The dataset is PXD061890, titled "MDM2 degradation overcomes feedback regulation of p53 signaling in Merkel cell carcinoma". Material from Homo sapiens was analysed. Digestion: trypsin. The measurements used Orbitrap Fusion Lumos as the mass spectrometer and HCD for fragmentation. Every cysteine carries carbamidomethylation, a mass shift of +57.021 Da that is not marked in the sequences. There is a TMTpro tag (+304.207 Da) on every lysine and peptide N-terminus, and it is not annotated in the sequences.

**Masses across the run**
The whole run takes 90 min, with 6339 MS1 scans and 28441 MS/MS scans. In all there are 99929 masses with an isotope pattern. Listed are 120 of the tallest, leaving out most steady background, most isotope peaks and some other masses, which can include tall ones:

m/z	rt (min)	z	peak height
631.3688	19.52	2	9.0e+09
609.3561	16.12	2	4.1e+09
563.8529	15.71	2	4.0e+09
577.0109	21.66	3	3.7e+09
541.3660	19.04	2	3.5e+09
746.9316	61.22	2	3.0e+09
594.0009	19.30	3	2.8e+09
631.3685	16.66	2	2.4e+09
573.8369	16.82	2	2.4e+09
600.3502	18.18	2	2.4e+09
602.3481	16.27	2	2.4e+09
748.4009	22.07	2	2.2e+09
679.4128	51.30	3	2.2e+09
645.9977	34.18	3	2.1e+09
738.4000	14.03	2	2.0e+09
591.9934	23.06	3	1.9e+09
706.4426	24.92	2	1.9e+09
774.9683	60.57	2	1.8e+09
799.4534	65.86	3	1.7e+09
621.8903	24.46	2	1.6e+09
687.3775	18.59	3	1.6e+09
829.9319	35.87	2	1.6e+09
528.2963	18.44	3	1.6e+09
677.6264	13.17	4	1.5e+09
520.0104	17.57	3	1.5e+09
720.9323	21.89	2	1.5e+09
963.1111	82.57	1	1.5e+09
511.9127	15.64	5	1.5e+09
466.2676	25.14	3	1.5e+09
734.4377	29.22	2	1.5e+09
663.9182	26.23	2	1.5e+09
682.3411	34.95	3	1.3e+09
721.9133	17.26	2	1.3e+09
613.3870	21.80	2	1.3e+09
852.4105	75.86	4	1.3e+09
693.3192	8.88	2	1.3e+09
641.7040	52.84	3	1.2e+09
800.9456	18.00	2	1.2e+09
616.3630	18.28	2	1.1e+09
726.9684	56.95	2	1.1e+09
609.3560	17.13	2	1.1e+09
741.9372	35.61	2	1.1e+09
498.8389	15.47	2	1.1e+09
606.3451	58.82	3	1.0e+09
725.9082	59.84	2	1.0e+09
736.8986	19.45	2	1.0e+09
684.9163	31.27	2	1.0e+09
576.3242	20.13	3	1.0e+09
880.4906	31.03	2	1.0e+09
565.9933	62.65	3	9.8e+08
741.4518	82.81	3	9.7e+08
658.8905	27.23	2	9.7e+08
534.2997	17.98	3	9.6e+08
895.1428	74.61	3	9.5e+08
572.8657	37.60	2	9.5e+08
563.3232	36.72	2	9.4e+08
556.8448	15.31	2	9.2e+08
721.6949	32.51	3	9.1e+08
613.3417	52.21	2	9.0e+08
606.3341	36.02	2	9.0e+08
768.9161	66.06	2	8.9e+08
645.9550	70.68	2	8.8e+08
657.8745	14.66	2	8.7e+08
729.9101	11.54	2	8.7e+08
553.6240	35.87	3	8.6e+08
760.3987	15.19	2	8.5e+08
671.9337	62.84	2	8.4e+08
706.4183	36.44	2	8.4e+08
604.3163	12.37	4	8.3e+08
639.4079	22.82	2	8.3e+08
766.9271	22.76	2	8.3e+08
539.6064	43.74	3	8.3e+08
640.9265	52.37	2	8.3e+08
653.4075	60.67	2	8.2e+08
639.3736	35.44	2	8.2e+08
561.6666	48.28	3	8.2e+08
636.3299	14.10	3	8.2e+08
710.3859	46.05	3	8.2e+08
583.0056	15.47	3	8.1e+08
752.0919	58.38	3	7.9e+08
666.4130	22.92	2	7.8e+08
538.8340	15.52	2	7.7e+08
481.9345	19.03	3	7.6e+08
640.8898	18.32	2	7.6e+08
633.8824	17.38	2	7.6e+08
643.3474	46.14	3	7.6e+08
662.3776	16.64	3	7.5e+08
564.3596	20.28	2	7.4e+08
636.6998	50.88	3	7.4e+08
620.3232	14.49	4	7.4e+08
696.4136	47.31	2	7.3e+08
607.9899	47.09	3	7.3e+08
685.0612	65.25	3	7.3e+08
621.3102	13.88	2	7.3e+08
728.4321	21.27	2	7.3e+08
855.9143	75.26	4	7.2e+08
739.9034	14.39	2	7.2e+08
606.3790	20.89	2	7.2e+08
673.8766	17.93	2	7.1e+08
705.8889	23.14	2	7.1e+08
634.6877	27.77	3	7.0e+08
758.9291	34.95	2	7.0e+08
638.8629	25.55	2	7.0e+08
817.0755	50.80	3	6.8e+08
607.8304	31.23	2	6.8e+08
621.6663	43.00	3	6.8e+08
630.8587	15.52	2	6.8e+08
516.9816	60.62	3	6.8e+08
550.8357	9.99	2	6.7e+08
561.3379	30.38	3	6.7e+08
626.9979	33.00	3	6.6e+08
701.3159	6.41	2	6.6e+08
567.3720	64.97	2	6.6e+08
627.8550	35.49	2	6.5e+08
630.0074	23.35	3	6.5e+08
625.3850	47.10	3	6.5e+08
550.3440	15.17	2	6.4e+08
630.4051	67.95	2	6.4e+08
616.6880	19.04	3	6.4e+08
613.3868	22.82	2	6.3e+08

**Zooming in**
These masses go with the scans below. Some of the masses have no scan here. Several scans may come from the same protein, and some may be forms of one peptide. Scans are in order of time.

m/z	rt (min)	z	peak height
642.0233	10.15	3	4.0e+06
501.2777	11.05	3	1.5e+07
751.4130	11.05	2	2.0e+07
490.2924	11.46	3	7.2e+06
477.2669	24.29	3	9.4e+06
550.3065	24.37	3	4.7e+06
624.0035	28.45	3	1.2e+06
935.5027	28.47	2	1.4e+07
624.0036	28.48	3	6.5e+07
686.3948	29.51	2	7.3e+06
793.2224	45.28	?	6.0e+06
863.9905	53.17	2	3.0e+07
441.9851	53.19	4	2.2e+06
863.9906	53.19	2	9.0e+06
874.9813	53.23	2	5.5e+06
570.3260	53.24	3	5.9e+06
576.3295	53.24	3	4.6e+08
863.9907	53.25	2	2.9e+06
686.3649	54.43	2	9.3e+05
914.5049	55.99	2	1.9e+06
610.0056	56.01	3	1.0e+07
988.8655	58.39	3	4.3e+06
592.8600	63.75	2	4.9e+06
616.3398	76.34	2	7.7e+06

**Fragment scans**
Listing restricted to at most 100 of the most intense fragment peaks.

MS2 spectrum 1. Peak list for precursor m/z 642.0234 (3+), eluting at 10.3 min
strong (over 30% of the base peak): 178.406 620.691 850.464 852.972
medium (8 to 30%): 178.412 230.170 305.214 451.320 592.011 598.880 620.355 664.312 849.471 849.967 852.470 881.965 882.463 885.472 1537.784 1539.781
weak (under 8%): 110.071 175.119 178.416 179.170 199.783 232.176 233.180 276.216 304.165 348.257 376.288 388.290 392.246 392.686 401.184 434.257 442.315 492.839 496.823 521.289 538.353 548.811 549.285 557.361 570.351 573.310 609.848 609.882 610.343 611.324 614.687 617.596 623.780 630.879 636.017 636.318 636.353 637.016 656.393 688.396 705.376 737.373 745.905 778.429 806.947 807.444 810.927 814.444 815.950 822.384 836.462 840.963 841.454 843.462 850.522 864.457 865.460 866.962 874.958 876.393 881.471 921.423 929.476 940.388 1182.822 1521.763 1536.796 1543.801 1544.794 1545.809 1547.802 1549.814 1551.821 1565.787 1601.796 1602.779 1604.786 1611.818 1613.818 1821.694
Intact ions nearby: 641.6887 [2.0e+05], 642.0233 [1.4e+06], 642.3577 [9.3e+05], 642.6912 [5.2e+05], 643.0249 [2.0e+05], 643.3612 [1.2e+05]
Sequences that fit:
- EDDM[Oxidation]ETKK 0.90
Protein: Protein phosphatase methylesterase 1 (PPME1, Q9Y570)
Marked peaks: 451.320 is y1; 442.315 is y2²⁺; 492.839 is y3²⁺; 557.361 is y4²⁺; 630.879 is y5²⁺; 688.396 is y6²⁺; 745.905 is y7²⁺; 434.257 is b1; 549.285 is b2; 664.312 is b3; 940.388 is b5; 737.373 is b7²⁺; 598.880 is y5-CH4SO²⁺; 656.393 is y6-CH4SO²⁺; 876.393 is b5-CH4SO; 521.289 is a2; 636.318 is a3; 620.691 is p-CH4SO³⁺; 636.017 is p-H2O³⁺; 636.353 is p-NH3³⁺; 305.214 is intact tag

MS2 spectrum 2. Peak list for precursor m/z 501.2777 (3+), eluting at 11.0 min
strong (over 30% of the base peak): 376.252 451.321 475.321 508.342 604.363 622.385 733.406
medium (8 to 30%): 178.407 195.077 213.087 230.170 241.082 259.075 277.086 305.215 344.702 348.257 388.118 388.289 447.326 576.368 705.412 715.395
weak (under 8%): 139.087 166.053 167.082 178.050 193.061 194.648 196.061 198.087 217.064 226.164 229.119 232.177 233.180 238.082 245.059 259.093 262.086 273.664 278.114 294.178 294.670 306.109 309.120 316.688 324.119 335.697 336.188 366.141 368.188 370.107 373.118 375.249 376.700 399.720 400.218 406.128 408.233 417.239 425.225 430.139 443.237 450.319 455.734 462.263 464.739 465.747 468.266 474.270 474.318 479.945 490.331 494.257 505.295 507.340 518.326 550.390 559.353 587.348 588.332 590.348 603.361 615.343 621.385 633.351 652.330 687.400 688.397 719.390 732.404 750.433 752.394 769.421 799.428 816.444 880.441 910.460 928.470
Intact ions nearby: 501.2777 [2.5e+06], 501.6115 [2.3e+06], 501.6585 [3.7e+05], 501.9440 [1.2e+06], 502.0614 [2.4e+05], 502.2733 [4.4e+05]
Sequences that fit:
- AVEEM[Oxidation]NGK 0.99
Protein: Polyadenylate-binding protein 4 (PABPC4, Q13310)
Marked peaks: 451.321 is y1; 226.164 is y1²⁺; 508.342 is y2; 622.385 is y3; 769.421 is y4; 376.252 is b1; 475.321 is b2; 604.363 is b3; 733.406 is b4; 880.441 is b5; 490.331 is y2-H2O; 752.394 is y4-NH3; 376.700 is y4-NH3²⁺; 715.395 is b4-H2O; 816.444 is b5-CH4SO; 348.257 is a1; 447.326 is a2; 576.368 is a3; 705.412 is a4; 479.945 is p-CH4SO³⁺; 229.119 is VE internal; 241.082 is EE-H2O internal; 259.075 is EM[Oxidation]-H2O internal; 259.093 is EE internal; 262.086 is M[Oxidation]N internal; 277.086 is EM[Oxidation] internal; 388.118 is EEM[Oxidation]-H2O internal; 406.128 is EEM[Oxidation] internal; 305.215 is intact tag

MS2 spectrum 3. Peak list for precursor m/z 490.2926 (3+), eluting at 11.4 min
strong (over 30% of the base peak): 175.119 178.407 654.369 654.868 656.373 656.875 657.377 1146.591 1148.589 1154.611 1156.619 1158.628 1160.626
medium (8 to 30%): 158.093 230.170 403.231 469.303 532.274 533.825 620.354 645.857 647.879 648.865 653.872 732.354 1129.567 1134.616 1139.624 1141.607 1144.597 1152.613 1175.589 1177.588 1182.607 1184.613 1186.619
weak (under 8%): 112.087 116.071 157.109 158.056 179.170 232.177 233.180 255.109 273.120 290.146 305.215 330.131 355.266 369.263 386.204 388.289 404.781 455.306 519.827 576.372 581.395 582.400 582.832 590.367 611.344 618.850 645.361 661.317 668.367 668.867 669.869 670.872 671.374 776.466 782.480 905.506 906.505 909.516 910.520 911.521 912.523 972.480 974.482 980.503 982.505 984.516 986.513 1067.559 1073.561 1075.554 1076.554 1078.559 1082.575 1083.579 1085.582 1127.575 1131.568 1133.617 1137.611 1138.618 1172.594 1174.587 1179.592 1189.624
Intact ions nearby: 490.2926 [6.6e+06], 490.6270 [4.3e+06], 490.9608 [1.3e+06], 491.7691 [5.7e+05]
Sequences that fit:
- KAEELDR 0.99
Protein: Secretory carrier-associated membrane protein 3 (SCAMP3, O14828)
Marked peaks: 175.119 is y1; 290.146 is y2; 403.231 is y3; 532.274 is y4; 661.317 is y5; 732.354 is y6; 369.263 is b1²⁺; 404.781 is b2²⁺; 469.303 is b3²⁺; 533.825 is b4²⁺; 590.367 is b5²⁺; 647.879 is b6²⁺; 157.109 is y1-H2O; 158.093 is y1-NH3; 273.120 is y2-NH3; 386.204 is y3-NH3; 112.087 is immonium R-NH3; 305.215 is intact tag

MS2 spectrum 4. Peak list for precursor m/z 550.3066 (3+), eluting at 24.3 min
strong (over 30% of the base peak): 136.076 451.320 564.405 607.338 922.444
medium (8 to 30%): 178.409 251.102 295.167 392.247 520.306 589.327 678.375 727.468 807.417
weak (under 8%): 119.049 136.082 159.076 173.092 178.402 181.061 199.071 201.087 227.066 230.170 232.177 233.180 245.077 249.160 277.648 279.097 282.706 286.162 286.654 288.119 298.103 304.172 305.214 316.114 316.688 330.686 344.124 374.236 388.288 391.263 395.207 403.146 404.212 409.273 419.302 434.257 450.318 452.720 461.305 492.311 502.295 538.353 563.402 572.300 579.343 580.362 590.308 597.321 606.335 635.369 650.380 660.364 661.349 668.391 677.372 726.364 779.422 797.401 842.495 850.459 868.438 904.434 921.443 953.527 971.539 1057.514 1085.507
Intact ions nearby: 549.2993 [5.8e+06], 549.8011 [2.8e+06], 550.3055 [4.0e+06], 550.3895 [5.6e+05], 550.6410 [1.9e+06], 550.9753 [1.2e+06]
Sequences that fit:
- SQSAEDYLK 0.99
Protein: Ubinuclein-2 (UBN2, Q6ZU65)
Marked peaks: 451.320 is y1; 564.405 is y2; 282.706 is y2²⁺; 727.468 is y3; 842.495 is y4; 971.539 is y5; 392.247 is b1; 520.306 is b2; 607.338 is b3; 678.375 is b4; 807.417 is b5; 922.444 is b6; 1085.507 is b7; 953.527 is y5-H2O; 502.295 is b2-H2O; 589.327 is b3-H2O; 590.308 is b3-NH3; 660.364 is b4-H2O; 661.349 is b4-NH3; 904.434 is b6-H2O; 492.311 is a2; 579.343 is a3; 650.380 is a4; 779.422 is a5; 1057.514 is a7; 159.076 is SA internal; 173.092 is AE-CO internal; 201.087 is AE internal; 227.066 is ED-H2O internal; 245.077 is ED internal; 251.102 is DY-CO internal; 279.097 is DY internal; 288.119 is SAE internal; 298.103 is AED-H2O internal; 316.114 is AED internal; 403.146 is SAED internal; 136.076 is immonium Y; 305.214 is intact tag

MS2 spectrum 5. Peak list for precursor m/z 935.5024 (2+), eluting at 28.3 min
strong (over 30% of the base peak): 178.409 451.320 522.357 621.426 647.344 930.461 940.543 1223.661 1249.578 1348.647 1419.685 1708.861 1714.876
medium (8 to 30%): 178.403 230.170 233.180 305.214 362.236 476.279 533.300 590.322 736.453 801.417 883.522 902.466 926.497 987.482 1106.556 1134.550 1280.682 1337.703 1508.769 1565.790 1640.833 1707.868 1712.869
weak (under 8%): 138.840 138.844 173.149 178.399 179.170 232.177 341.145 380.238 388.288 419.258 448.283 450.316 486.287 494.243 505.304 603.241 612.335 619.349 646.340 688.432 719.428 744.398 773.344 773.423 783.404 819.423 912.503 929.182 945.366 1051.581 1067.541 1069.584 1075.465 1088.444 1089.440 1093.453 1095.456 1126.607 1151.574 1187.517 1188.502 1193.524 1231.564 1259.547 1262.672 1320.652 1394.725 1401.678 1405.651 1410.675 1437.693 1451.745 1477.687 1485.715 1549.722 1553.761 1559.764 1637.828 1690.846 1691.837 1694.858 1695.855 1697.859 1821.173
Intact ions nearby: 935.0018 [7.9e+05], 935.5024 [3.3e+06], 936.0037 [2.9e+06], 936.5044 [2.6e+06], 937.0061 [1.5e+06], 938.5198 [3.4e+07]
Sequences that fit:
- GGGGGGPGEGFDVAK 0.99
Protein: Developmentally-regulated GTP-binding protein 1 (DRG1, Q9Y295)
Marked peaks: 451.320 is y1; 522.357 is y2; 621.426 is y3; 736.453 is y4; 883.522 is y5; 940.543 is y6; 1069.584 is y7; 1126.607 is y8; 1223.661 is y9; 612.335 is y9²⁺; 1280.682 is y10; 1337.703 is y11; 1394.725 is y12; 1451.745 is y13; 1508.769 is y14; 362.236 is b1; 419.258 is b2; 476.279 is b3; 533.300 is b4; 590.322 is b5; 647.344 is b6; 744.398 is b7; 801.417 is b8; 930.461 is b9; 987.482 is b10; 1134.550 is b11; 1249.578 is b12; 1348.647 is b13; 1419.685 is b14; 719.428 is y4-NH3; 1051.581 is y7-H2O; 1262.672 is y10-H2O; 783.404 is b8-H2O; 1231.564 is b12-H2O; 1401.678 is b14-H2O; 448.283 is a3; 505.304 is a4; 619.349 is a6; 773.423 is a8; 902.466 is a9; 1106.556 is a11; 1320.652 is a13; 926.497 is p-H2O²⁺; 341.145 is GPGE internal; 603.241 is PGEGFD internal; 305.214 is intact tag

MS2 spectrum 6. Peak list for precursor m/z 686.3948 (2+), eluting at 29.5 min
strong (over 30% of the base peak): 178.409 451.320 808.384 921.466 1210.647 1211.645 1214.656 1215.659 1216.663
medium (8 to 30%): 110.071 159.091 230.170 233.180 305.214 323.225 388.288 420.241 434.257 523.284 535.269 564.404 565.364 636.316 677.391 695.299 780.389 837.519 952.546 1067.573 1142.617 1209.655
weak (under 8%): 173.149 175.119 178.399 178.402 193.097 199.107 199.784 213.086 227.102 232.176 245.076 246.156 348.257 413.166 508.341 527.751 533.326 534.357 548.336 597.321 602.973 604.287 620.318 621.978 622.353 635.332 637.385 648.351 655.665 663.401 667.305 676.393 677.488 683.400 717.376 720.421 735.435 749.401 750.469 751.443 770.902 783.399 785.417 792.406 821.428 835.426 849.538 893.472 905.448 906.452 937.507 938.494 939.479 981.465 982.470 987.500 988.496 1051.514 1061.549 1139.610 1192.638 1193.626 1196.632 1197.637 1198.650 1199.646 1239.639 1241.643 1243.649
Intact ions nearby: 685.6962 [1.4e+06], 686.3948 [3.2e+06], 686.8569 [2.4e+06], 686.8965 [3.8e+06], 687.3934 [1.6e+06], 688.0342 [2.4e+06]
Sequences that fit: unassigned

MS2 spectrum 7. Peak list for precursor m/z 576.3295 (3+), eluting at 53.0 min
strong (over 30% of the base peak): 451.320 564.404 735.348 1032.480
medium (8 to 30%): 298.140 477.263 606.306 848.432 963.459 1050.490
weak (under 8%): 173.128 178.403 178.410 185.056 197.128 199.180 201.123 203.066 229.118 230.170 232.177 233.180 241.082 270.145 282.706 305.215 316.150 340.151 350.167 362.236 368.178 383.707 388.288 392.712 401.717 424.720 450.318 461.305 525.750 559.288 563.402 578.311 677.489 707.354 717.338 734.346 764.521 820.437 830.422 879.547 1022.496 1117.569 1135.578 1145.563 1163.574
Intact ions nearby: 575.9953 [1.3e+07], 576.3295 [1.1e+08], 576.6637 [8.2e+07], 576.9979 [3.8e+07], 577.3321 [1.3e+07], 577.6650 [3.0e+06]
Sequences that fit:
- GDEELDSLIK 0.99
Protein: Histone H2A.Z (H2AZ1, P0C0S5) (or a close relative)
Marked peaks: 451.320 is y1; 564.404 is y2; 282.706 is y2²⁺; 677.489 is y3; 764.521 is y4; 879.547 is y5; 362.236 is b1; 477.263 is b2; 606.306 is b3; 735.348 is b4; 848.432 is b5; 963.459 is b6; 1050.490 is b7; 1163.574 is b8; 717.338 is b4-H2O; 830.422 is b5-H2O; 1032.480 is b7-H2O; 1145.563 is b8-H2O; 578.311 is a3; 707.354 is a4; 820.437 is a5; 1022.496 is a7; 1135.578 is a8; 173.128 is SL-CO internal; 185.056 is DS-H2O internal; 201.123 is SL internal; 203.066 is DS internal; 229.118 is LD internal; 298.140 is LDS-H2O internal; 316.150 is LDS internal; 305.215 is intact tag

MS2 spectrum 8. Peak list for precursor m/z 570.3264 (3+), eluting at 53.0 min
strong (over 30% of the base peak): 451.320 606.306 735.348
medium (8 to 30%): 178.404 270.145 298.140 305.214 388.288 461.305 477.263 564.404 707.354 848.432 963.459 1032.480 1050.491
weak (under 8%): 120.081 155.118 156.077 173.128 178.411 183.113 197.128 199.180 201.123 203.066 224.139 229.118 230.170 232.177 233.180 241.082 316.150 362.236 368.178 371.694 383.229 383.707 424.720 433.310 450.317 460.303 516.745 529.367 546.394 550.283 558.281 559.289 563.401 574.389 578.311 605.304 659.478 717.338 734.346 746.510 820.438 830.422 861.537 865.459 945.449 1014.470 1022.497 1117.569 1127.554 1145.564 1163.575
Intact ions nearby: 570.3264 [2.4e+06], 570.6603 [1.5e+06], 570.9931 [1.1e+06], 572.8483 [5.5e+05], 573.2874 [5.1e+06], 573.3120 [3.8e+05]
Sequences that fit: unassigned

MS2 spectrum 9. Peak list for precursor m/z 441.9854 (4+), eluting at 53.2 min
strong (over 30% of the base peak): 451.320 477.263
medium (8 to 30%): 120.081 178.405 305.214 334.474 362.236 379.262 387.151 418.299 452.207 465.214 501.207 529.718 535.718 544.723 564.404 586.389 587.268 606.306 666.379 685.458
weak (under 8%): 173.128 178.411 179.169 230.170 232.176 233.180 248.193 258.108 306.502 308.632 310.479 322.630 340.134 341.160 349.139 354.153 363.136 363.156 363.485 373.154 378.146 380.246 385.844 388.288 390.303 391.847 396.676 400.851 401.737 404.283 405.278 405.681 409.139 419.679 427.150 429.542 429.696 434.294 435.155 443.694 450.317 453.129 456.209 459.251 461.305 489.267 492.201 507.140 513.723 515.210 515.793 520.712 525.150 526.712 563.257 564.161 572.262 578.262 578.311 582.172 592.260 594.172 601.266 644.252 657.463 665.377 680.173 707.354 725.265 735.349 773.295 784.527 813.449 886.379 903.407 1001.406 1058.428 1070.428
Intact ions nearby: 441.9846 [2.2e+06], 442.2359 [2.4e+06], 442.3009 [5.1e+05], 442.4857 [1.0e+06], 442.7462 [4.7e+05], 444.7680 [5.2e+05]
Compared with scan 7, the neutral mass is about 37.95 Da heavier. Shared peaks include that scan's b1, y1 and y2. Moved by the same mass: scan 7's b2 to 515.210, b3 to 644.252, b4 to 773.295, b5 to 886.379, b6 to 1001.406.
Sequences that fit:
- GDEELDSLIK plus a calcium ion in place of two protons (+37.947 Da), site not determined 0.90
Protein: Histone H2A.Z (H2AZ1, P0C0S5) (or a close relative)
Marked peaks: 451.320 is y1; 564.404 is y2; 362.236 is b1; 515.210 is b2; 644.252 is b3; 773.295 is b4; 886.379 is b5; 1001.406 is b6; 434.294 is y1-NH3; 1070.428 is b7-H2O; 525.150 is D[Cation:Ca]EEL internal; 305.214 is intact tag

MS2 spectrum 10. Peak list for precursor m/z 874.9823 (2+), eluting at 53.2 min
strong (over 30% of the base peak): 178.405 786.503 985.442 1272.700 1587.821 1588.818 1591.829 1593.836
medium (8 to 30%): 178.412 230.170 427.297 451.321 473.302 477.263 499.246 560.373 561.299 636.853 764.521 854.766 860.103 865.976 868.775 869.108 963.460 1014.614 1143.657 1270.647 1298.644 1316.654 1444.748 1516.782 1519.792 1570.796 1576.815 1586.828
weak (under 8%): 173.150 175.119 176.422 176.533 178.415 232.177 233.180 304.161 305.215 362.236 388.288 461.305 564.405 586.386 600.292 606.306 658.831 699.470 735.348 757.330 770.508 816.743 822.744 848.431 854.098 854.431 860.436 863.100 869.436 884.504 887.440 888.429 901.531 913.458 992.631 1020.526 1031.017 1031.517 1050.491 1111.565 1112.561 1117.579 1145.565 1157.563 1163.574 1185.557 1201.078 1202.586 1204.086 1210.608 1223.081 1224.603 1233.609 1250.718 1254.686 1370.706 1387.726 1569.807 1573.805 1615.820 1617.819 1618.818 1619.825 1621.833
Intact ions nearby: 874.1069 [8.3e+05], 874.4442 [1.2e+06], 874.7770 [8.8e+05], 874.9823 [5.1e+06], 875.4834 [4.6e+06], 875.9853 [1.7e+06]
Sequences that fit: unidentified

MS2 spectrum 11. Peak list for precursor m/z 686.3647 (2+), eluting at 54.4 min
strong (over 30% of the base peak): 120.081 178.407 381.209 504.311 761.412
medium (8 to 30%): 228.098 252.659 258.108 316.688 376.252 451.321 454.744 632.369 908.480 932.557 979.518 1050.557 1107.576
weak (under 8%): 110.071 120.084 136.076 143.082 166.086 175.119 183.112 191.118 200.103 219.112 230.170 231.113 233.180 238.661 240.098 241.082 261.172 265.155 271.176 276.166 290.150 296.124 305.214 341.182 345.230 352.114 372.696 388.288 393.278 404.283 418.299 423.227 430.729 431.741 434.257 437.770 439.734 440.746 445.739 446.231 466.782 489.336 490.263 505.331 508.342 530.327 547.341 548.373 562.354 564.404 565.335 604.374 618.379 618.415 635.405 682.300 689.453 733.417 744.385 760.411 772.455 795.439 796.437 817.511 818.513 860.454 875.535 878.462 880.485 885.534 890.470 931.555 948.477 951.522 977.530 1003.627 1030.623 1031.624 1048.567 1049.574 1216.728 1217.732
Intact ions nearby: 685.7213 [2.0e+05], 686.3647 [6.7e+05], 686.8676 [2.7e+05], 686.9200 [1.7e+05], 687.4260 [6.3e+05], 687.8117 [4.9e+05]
Sequences that fit:
- AQQEFAAGVF 0.99
Protein: Secretory carrier-associated membrane protein 3 (SCAMP3, O14828)
Marked peaks: 166.086 is y1; 265.155 is y2; 376.252 is b1; 504.311 is b2; 632.369 is b3; 761.412 is b4; 908.480 is b5; 979.518 is b6; 1050.557 is b7; 1107.576 is b8; 744.385 is b4-NH3; 890.470 is b5-H2O; 604.374 is a3; 733.417 is a4; 880.485 is a5; 951.522 is a6; 143.082 is AA internal; 191.118 is FA-CO internal; 200.103 is AAG internal; 219.112 is FA internal; 240.098 is QE-H2O internal; 258.108 is QE internal; 290.150 is FAA internal; 120.081 is immonium F; 305.214 is intact tag

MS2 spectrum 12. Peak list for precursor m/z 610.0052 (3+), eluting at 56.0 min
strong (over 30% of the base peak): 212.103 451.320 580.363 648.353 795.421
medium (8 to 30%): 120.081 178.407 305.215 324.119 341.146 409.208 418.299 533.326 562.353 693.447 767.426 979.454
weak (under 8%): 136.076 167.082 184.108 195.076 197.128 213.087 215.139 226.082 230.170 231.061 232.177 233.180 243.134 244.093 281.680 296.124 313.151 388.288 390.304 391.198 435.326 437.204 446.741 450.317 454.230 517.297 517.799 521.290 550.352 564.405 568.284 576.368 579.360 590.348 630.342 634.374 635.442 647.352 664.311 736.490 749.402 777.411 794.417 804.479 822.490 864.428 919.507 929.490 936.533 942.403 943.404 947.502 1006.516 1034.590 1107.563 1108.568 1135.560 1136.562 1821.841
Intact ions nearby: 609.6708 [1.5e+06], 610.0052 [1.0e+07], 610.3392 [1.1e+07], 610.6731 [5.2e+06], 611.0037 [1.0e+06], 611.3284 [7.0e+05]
Sequences that fit:
- IDDFPNELEK 0.99
Protein: Lymphoid-specific helicase (HELLS, Q9NRZ9)
Marked peaks: 451.320 is y1; 580.363 is y2; 693.447 is y3; 822.490 is y4; 936.533 is y5; 517.297 is y6²⁺; 418.299 is b1; 533.326 is b2; 648.353 is b3; 795.421 is b4; 1006.516 is b6; 1135.560 is b7; 562.353 is y2-H2O; 281.680 is y2-H2O²⁺; 804.479 is y4-H2O; 919.507 is y5-NH3; 630.342 is b3-H2O; 777.411 is b4-H2O; 390.304 is a1; 767.426 is a4; 1107.563 is a7; 184.108 is PN-CO internal; 212.103 is PN internal; 215.139 is EL-CO internal; 226.082 is NE-H2O internal; 231.061 is DD internal; 243.134 is EL internal; 244.093 is NE internal; 341.146 is PNE internal; 454.230 is PNEL internal; 120.081 is immonium F; 305.215 is intact tag; 517.799 is y6²⁺+i; 1108.568 is a7+i; 1136.562 is b7+i

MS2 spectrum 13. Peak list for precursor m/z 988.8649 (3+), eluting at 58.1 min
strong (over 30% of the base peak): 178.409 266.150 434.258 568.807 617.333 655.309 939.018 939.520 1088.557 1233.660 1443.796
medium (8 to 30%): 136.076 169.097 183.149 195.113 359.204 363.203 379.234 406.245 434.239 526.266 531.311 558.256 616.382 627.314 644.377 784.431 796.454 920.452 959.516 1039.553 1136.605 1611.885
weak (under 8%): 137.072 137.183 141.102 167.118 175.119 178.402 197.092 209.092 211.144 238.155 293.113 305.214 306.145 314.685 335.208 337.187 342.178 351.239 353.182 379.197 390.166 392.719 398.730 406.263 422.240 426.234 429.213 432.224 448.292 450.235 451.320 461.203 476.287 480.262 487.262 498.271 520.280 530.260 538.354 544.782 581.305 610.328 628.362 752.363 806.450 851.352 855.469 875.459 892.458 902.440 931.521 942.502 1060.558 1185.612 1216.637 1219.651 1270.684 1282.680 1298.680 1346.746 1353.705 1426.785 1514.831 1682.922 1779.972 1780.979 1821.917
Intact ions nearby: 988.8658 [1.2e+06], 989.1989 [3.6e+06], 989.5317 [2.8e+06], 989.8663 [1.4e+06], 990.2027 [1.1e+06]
Sequences that fit:
- EPPPAYEPPAPAPLPPPSAPSLQPSR 0.99
Protein: Secretory carrier-associated membrane protein 3 (SCAMP3, O14828)
Marked peaks: 175.119 is y1; 359.204 is y3; 487.262 is y4; 784.431 is y7; 392.719 is y7²⁺; 855.469 is y8; 942.502 is y9; 1039.553 is y10; 520.280 is y10²⁺; 1136.605 is y11; 568.807 is y11²⁺; 1233.660 is y12; 617.333 is y12²⁺; 1346.746 is y13; 1443.796 is y14; 1514.831 is y15; 1611.885 is y16; 806.450 is y16²⁺; 1682.922 is y17; 1779.972 is y18; 939.018 is y19²⁺; 434.258 is b1; 531.311 is b2; 628.362 is b3; 796.454 is b5; 959.516 is b6; 1088.557 is b7; 1185.612 is b8; 1353.705 is b10; 342.178 is y3-NH3; 1216.637 is y12-NH3; 406.263 is a1; 931.521 is a6; 1060.558 is a7; 141.102 is PA-CO internal; 167.118 is PP-CO internal; 169.097 is PA internal; 183.149 is PL-CO internal; 195.113 is PP internal; 211.144 is PL internal; 266.150 is PPA internal; 293.113 is YE internal; 337.187 is PAPA internal; 353.182 is PPSA internal; 363.203 is PPPA internal; 379.197 is PPPS internal; 379.234 is PAPL internal; 390.166 is YEP internal; 426.234 is PSLQ internal; 429.213 is PPAY internal; 434.239 is PPAPA internal; 450.235 is PPPSA internal; 461.203 is PAYE internal; 476.287 is PAPLP internal; 526.266 is PPPAY internal; 558.256 is PPAYE internal; 655.309 is PPPAYE internal; 136.076 is immonium Y; 305.214 is intact tag; 939.520 is y19²⁺+i; 1780.979 is y18+i

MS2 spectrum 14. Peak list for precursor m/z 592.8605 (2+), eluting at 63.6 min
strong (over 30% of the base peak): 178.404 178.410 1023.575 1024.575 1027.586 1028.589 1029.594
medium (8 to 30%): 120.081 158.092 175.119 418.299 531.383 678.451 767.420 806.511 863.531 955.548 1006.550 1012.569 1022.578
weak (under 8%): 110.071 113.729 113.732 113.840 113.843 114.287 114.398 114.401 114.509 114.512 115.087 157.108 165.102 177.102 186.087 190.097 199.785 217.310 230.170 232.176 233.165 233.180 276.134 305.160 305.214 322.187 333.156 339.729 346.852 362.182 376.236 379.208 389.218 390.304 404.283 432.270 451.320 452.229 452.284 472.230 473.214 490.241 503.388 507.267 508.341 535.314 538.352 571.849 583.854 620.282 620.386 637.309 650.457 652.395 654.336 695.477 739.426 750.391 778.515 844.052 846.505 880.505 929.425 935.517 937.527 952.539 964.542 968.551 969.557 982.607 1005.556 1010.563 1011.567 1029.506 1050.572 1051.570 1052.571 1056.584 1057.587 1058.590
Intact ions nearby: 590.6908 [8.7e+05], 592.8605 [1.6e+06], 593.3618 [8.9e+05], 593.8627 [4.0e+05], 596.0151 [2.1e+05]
Sequences that fit:
- LLFQGFR 0.99
Protein: Serine/threonine-protein kinase B-raf (BRAF, P15056)
Marked peaks: 175.119 is y1; 322.187 is y2; 379.208 is y3; 507.267 is y4; 654.336 is y5; 767.420 is y6; 418.299 is b1; 531.383 is b2; 678.451 is b3; 806.511 is b4; 863.531 is b5; 157.108 is y1-H2O; 158.092 is y1-NH3; 305.160 is y2-NH3; 362.182 is y3-NH3; 490.241 is y4-NH3; 637.309 is y5-NH3; 750.391 is y6-NH3; 846.505 is b5-NH3; 390.304 is a1; 503.388 is a2; 650.457 is a3; 778.515 is a4; 583.854 is p-H2O²⁺; 333.156 is FQG internal; 389.218 is LFQ internal; 120.081 is immonium F; 305.214 is intact tag

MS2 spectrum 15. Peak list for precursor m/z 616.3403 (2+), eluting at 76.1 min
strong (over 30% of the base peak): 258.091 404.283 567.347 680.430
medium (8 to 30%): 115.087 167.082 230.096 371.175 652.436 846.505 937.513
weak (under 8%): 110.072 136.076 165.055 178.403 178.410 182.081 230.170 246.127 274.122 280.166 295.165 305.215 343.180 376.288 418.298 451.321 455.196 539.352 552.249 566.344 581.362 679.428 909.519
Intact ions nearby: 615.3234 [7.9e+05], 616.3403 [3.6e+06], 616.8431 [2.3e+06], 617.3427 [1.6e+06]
Sequences that fit:
- VYIPCIY 0.50
- VYLPCIY 0.50
The sequence fits with Ile and with Leu.
Protein: Developmentally-regulated GTP-binding protein 1 (DRG1, Q9Y295) (or a close relative)
Marked peaks, assuming the first: 182.081 is y1; 295.165 is y2; 455.196 is y3; 552.249 is y4; 404.283 is b1; 567.347 is b2; 680.430 is b3; 937.513 is b5; 376.288 is a1; 539.352 is a2; 652.436 is a3; 909.519 is a5; 230.096 is PC-CO internal; 246.127 is CI-CO internal; 258.091 is PC internal; 274.122 is CI internal; 371.175 is IPC internal; 136.076 is immonium Y; 305.215 is intact tag

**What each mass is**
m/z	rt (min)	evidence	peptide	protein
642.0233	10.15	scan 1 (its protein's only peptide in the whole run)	EDDM[Oxidation]ETKK	PPME1 (rests on one peptide)
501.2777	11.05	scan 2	AVEEM[Oxidation]NGK	PABPC4
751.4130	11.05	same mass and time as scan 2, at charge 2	AVEEM[Oxidation]NGK	PABPC4
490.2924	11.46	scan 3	KAEELDR	SCAMP3
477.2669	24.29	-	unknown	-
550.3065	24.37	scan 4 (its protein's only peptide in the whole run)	SQSAEDYLK	UBN2 (rests on one peptide)
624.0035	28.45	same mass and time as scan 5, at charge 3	GGGGGGPGEGFDVAK	DRG1
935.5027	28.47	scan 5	GGGGGGPGEGFDVAK	DRG1
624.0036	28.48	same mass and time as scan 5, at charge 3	GGGGGGPGEGFDVAK	DRG1
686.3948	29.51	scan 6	unknown	-
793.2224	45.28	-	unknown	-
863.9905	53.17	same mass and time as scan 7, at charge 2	GDEELDSLIK	H2AZ1 (or a close relative)
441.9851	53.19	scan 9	GDEELDSLIK + a calcium ion in place of two protons (+37.947 Da) (site open)	H2AZ1 (or a close relative)
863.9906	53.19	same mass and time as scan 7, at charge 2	GDEELDSLIK	H2AZ1 (or a close relative)
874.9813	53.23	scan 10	unknown	-
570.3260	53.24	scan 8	unknown	-
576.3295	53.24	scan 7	GDEELDSLIK	H2AZ1 (or a close relative)
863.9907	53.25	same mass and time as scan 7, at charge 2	GDEELDSLIK	H2AZ1 (or a close relative)
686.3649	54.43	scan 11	AQQEFAAGVF	SCAMP3
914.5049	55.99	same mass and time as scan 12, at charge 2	IDDFPNELEK	HELLS
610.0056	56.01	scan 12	IDDFPNELEK	HELLS
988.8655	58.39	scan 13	EPPPAYEPPAPAPLPPPSAPSLQPSR	SCAMP3
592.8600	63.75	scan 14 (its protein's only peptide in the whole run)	LLFQGFR	BRAF (rests on one peptide)
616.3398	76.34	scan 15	VYIPCIY (I or L uncertain)	DRG1 (or a close relative)

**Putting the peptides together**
- Scans 3, 11 and 13: 3 peptides of Secretory carrier-associated membrane protein 3 (SCAMP3, O14828). These scans cover residues 48-73, 109-115 and 314-323 of its 347 residues.
- Scans 5 and 15: 2 peptides of Developmentally-regulated GTP-binding protein 1 (DRG1, Q9Y295). These scans cover residues 47-61 and 239-245 of its 367 residues. 1 of the peptides could also come from a close relative.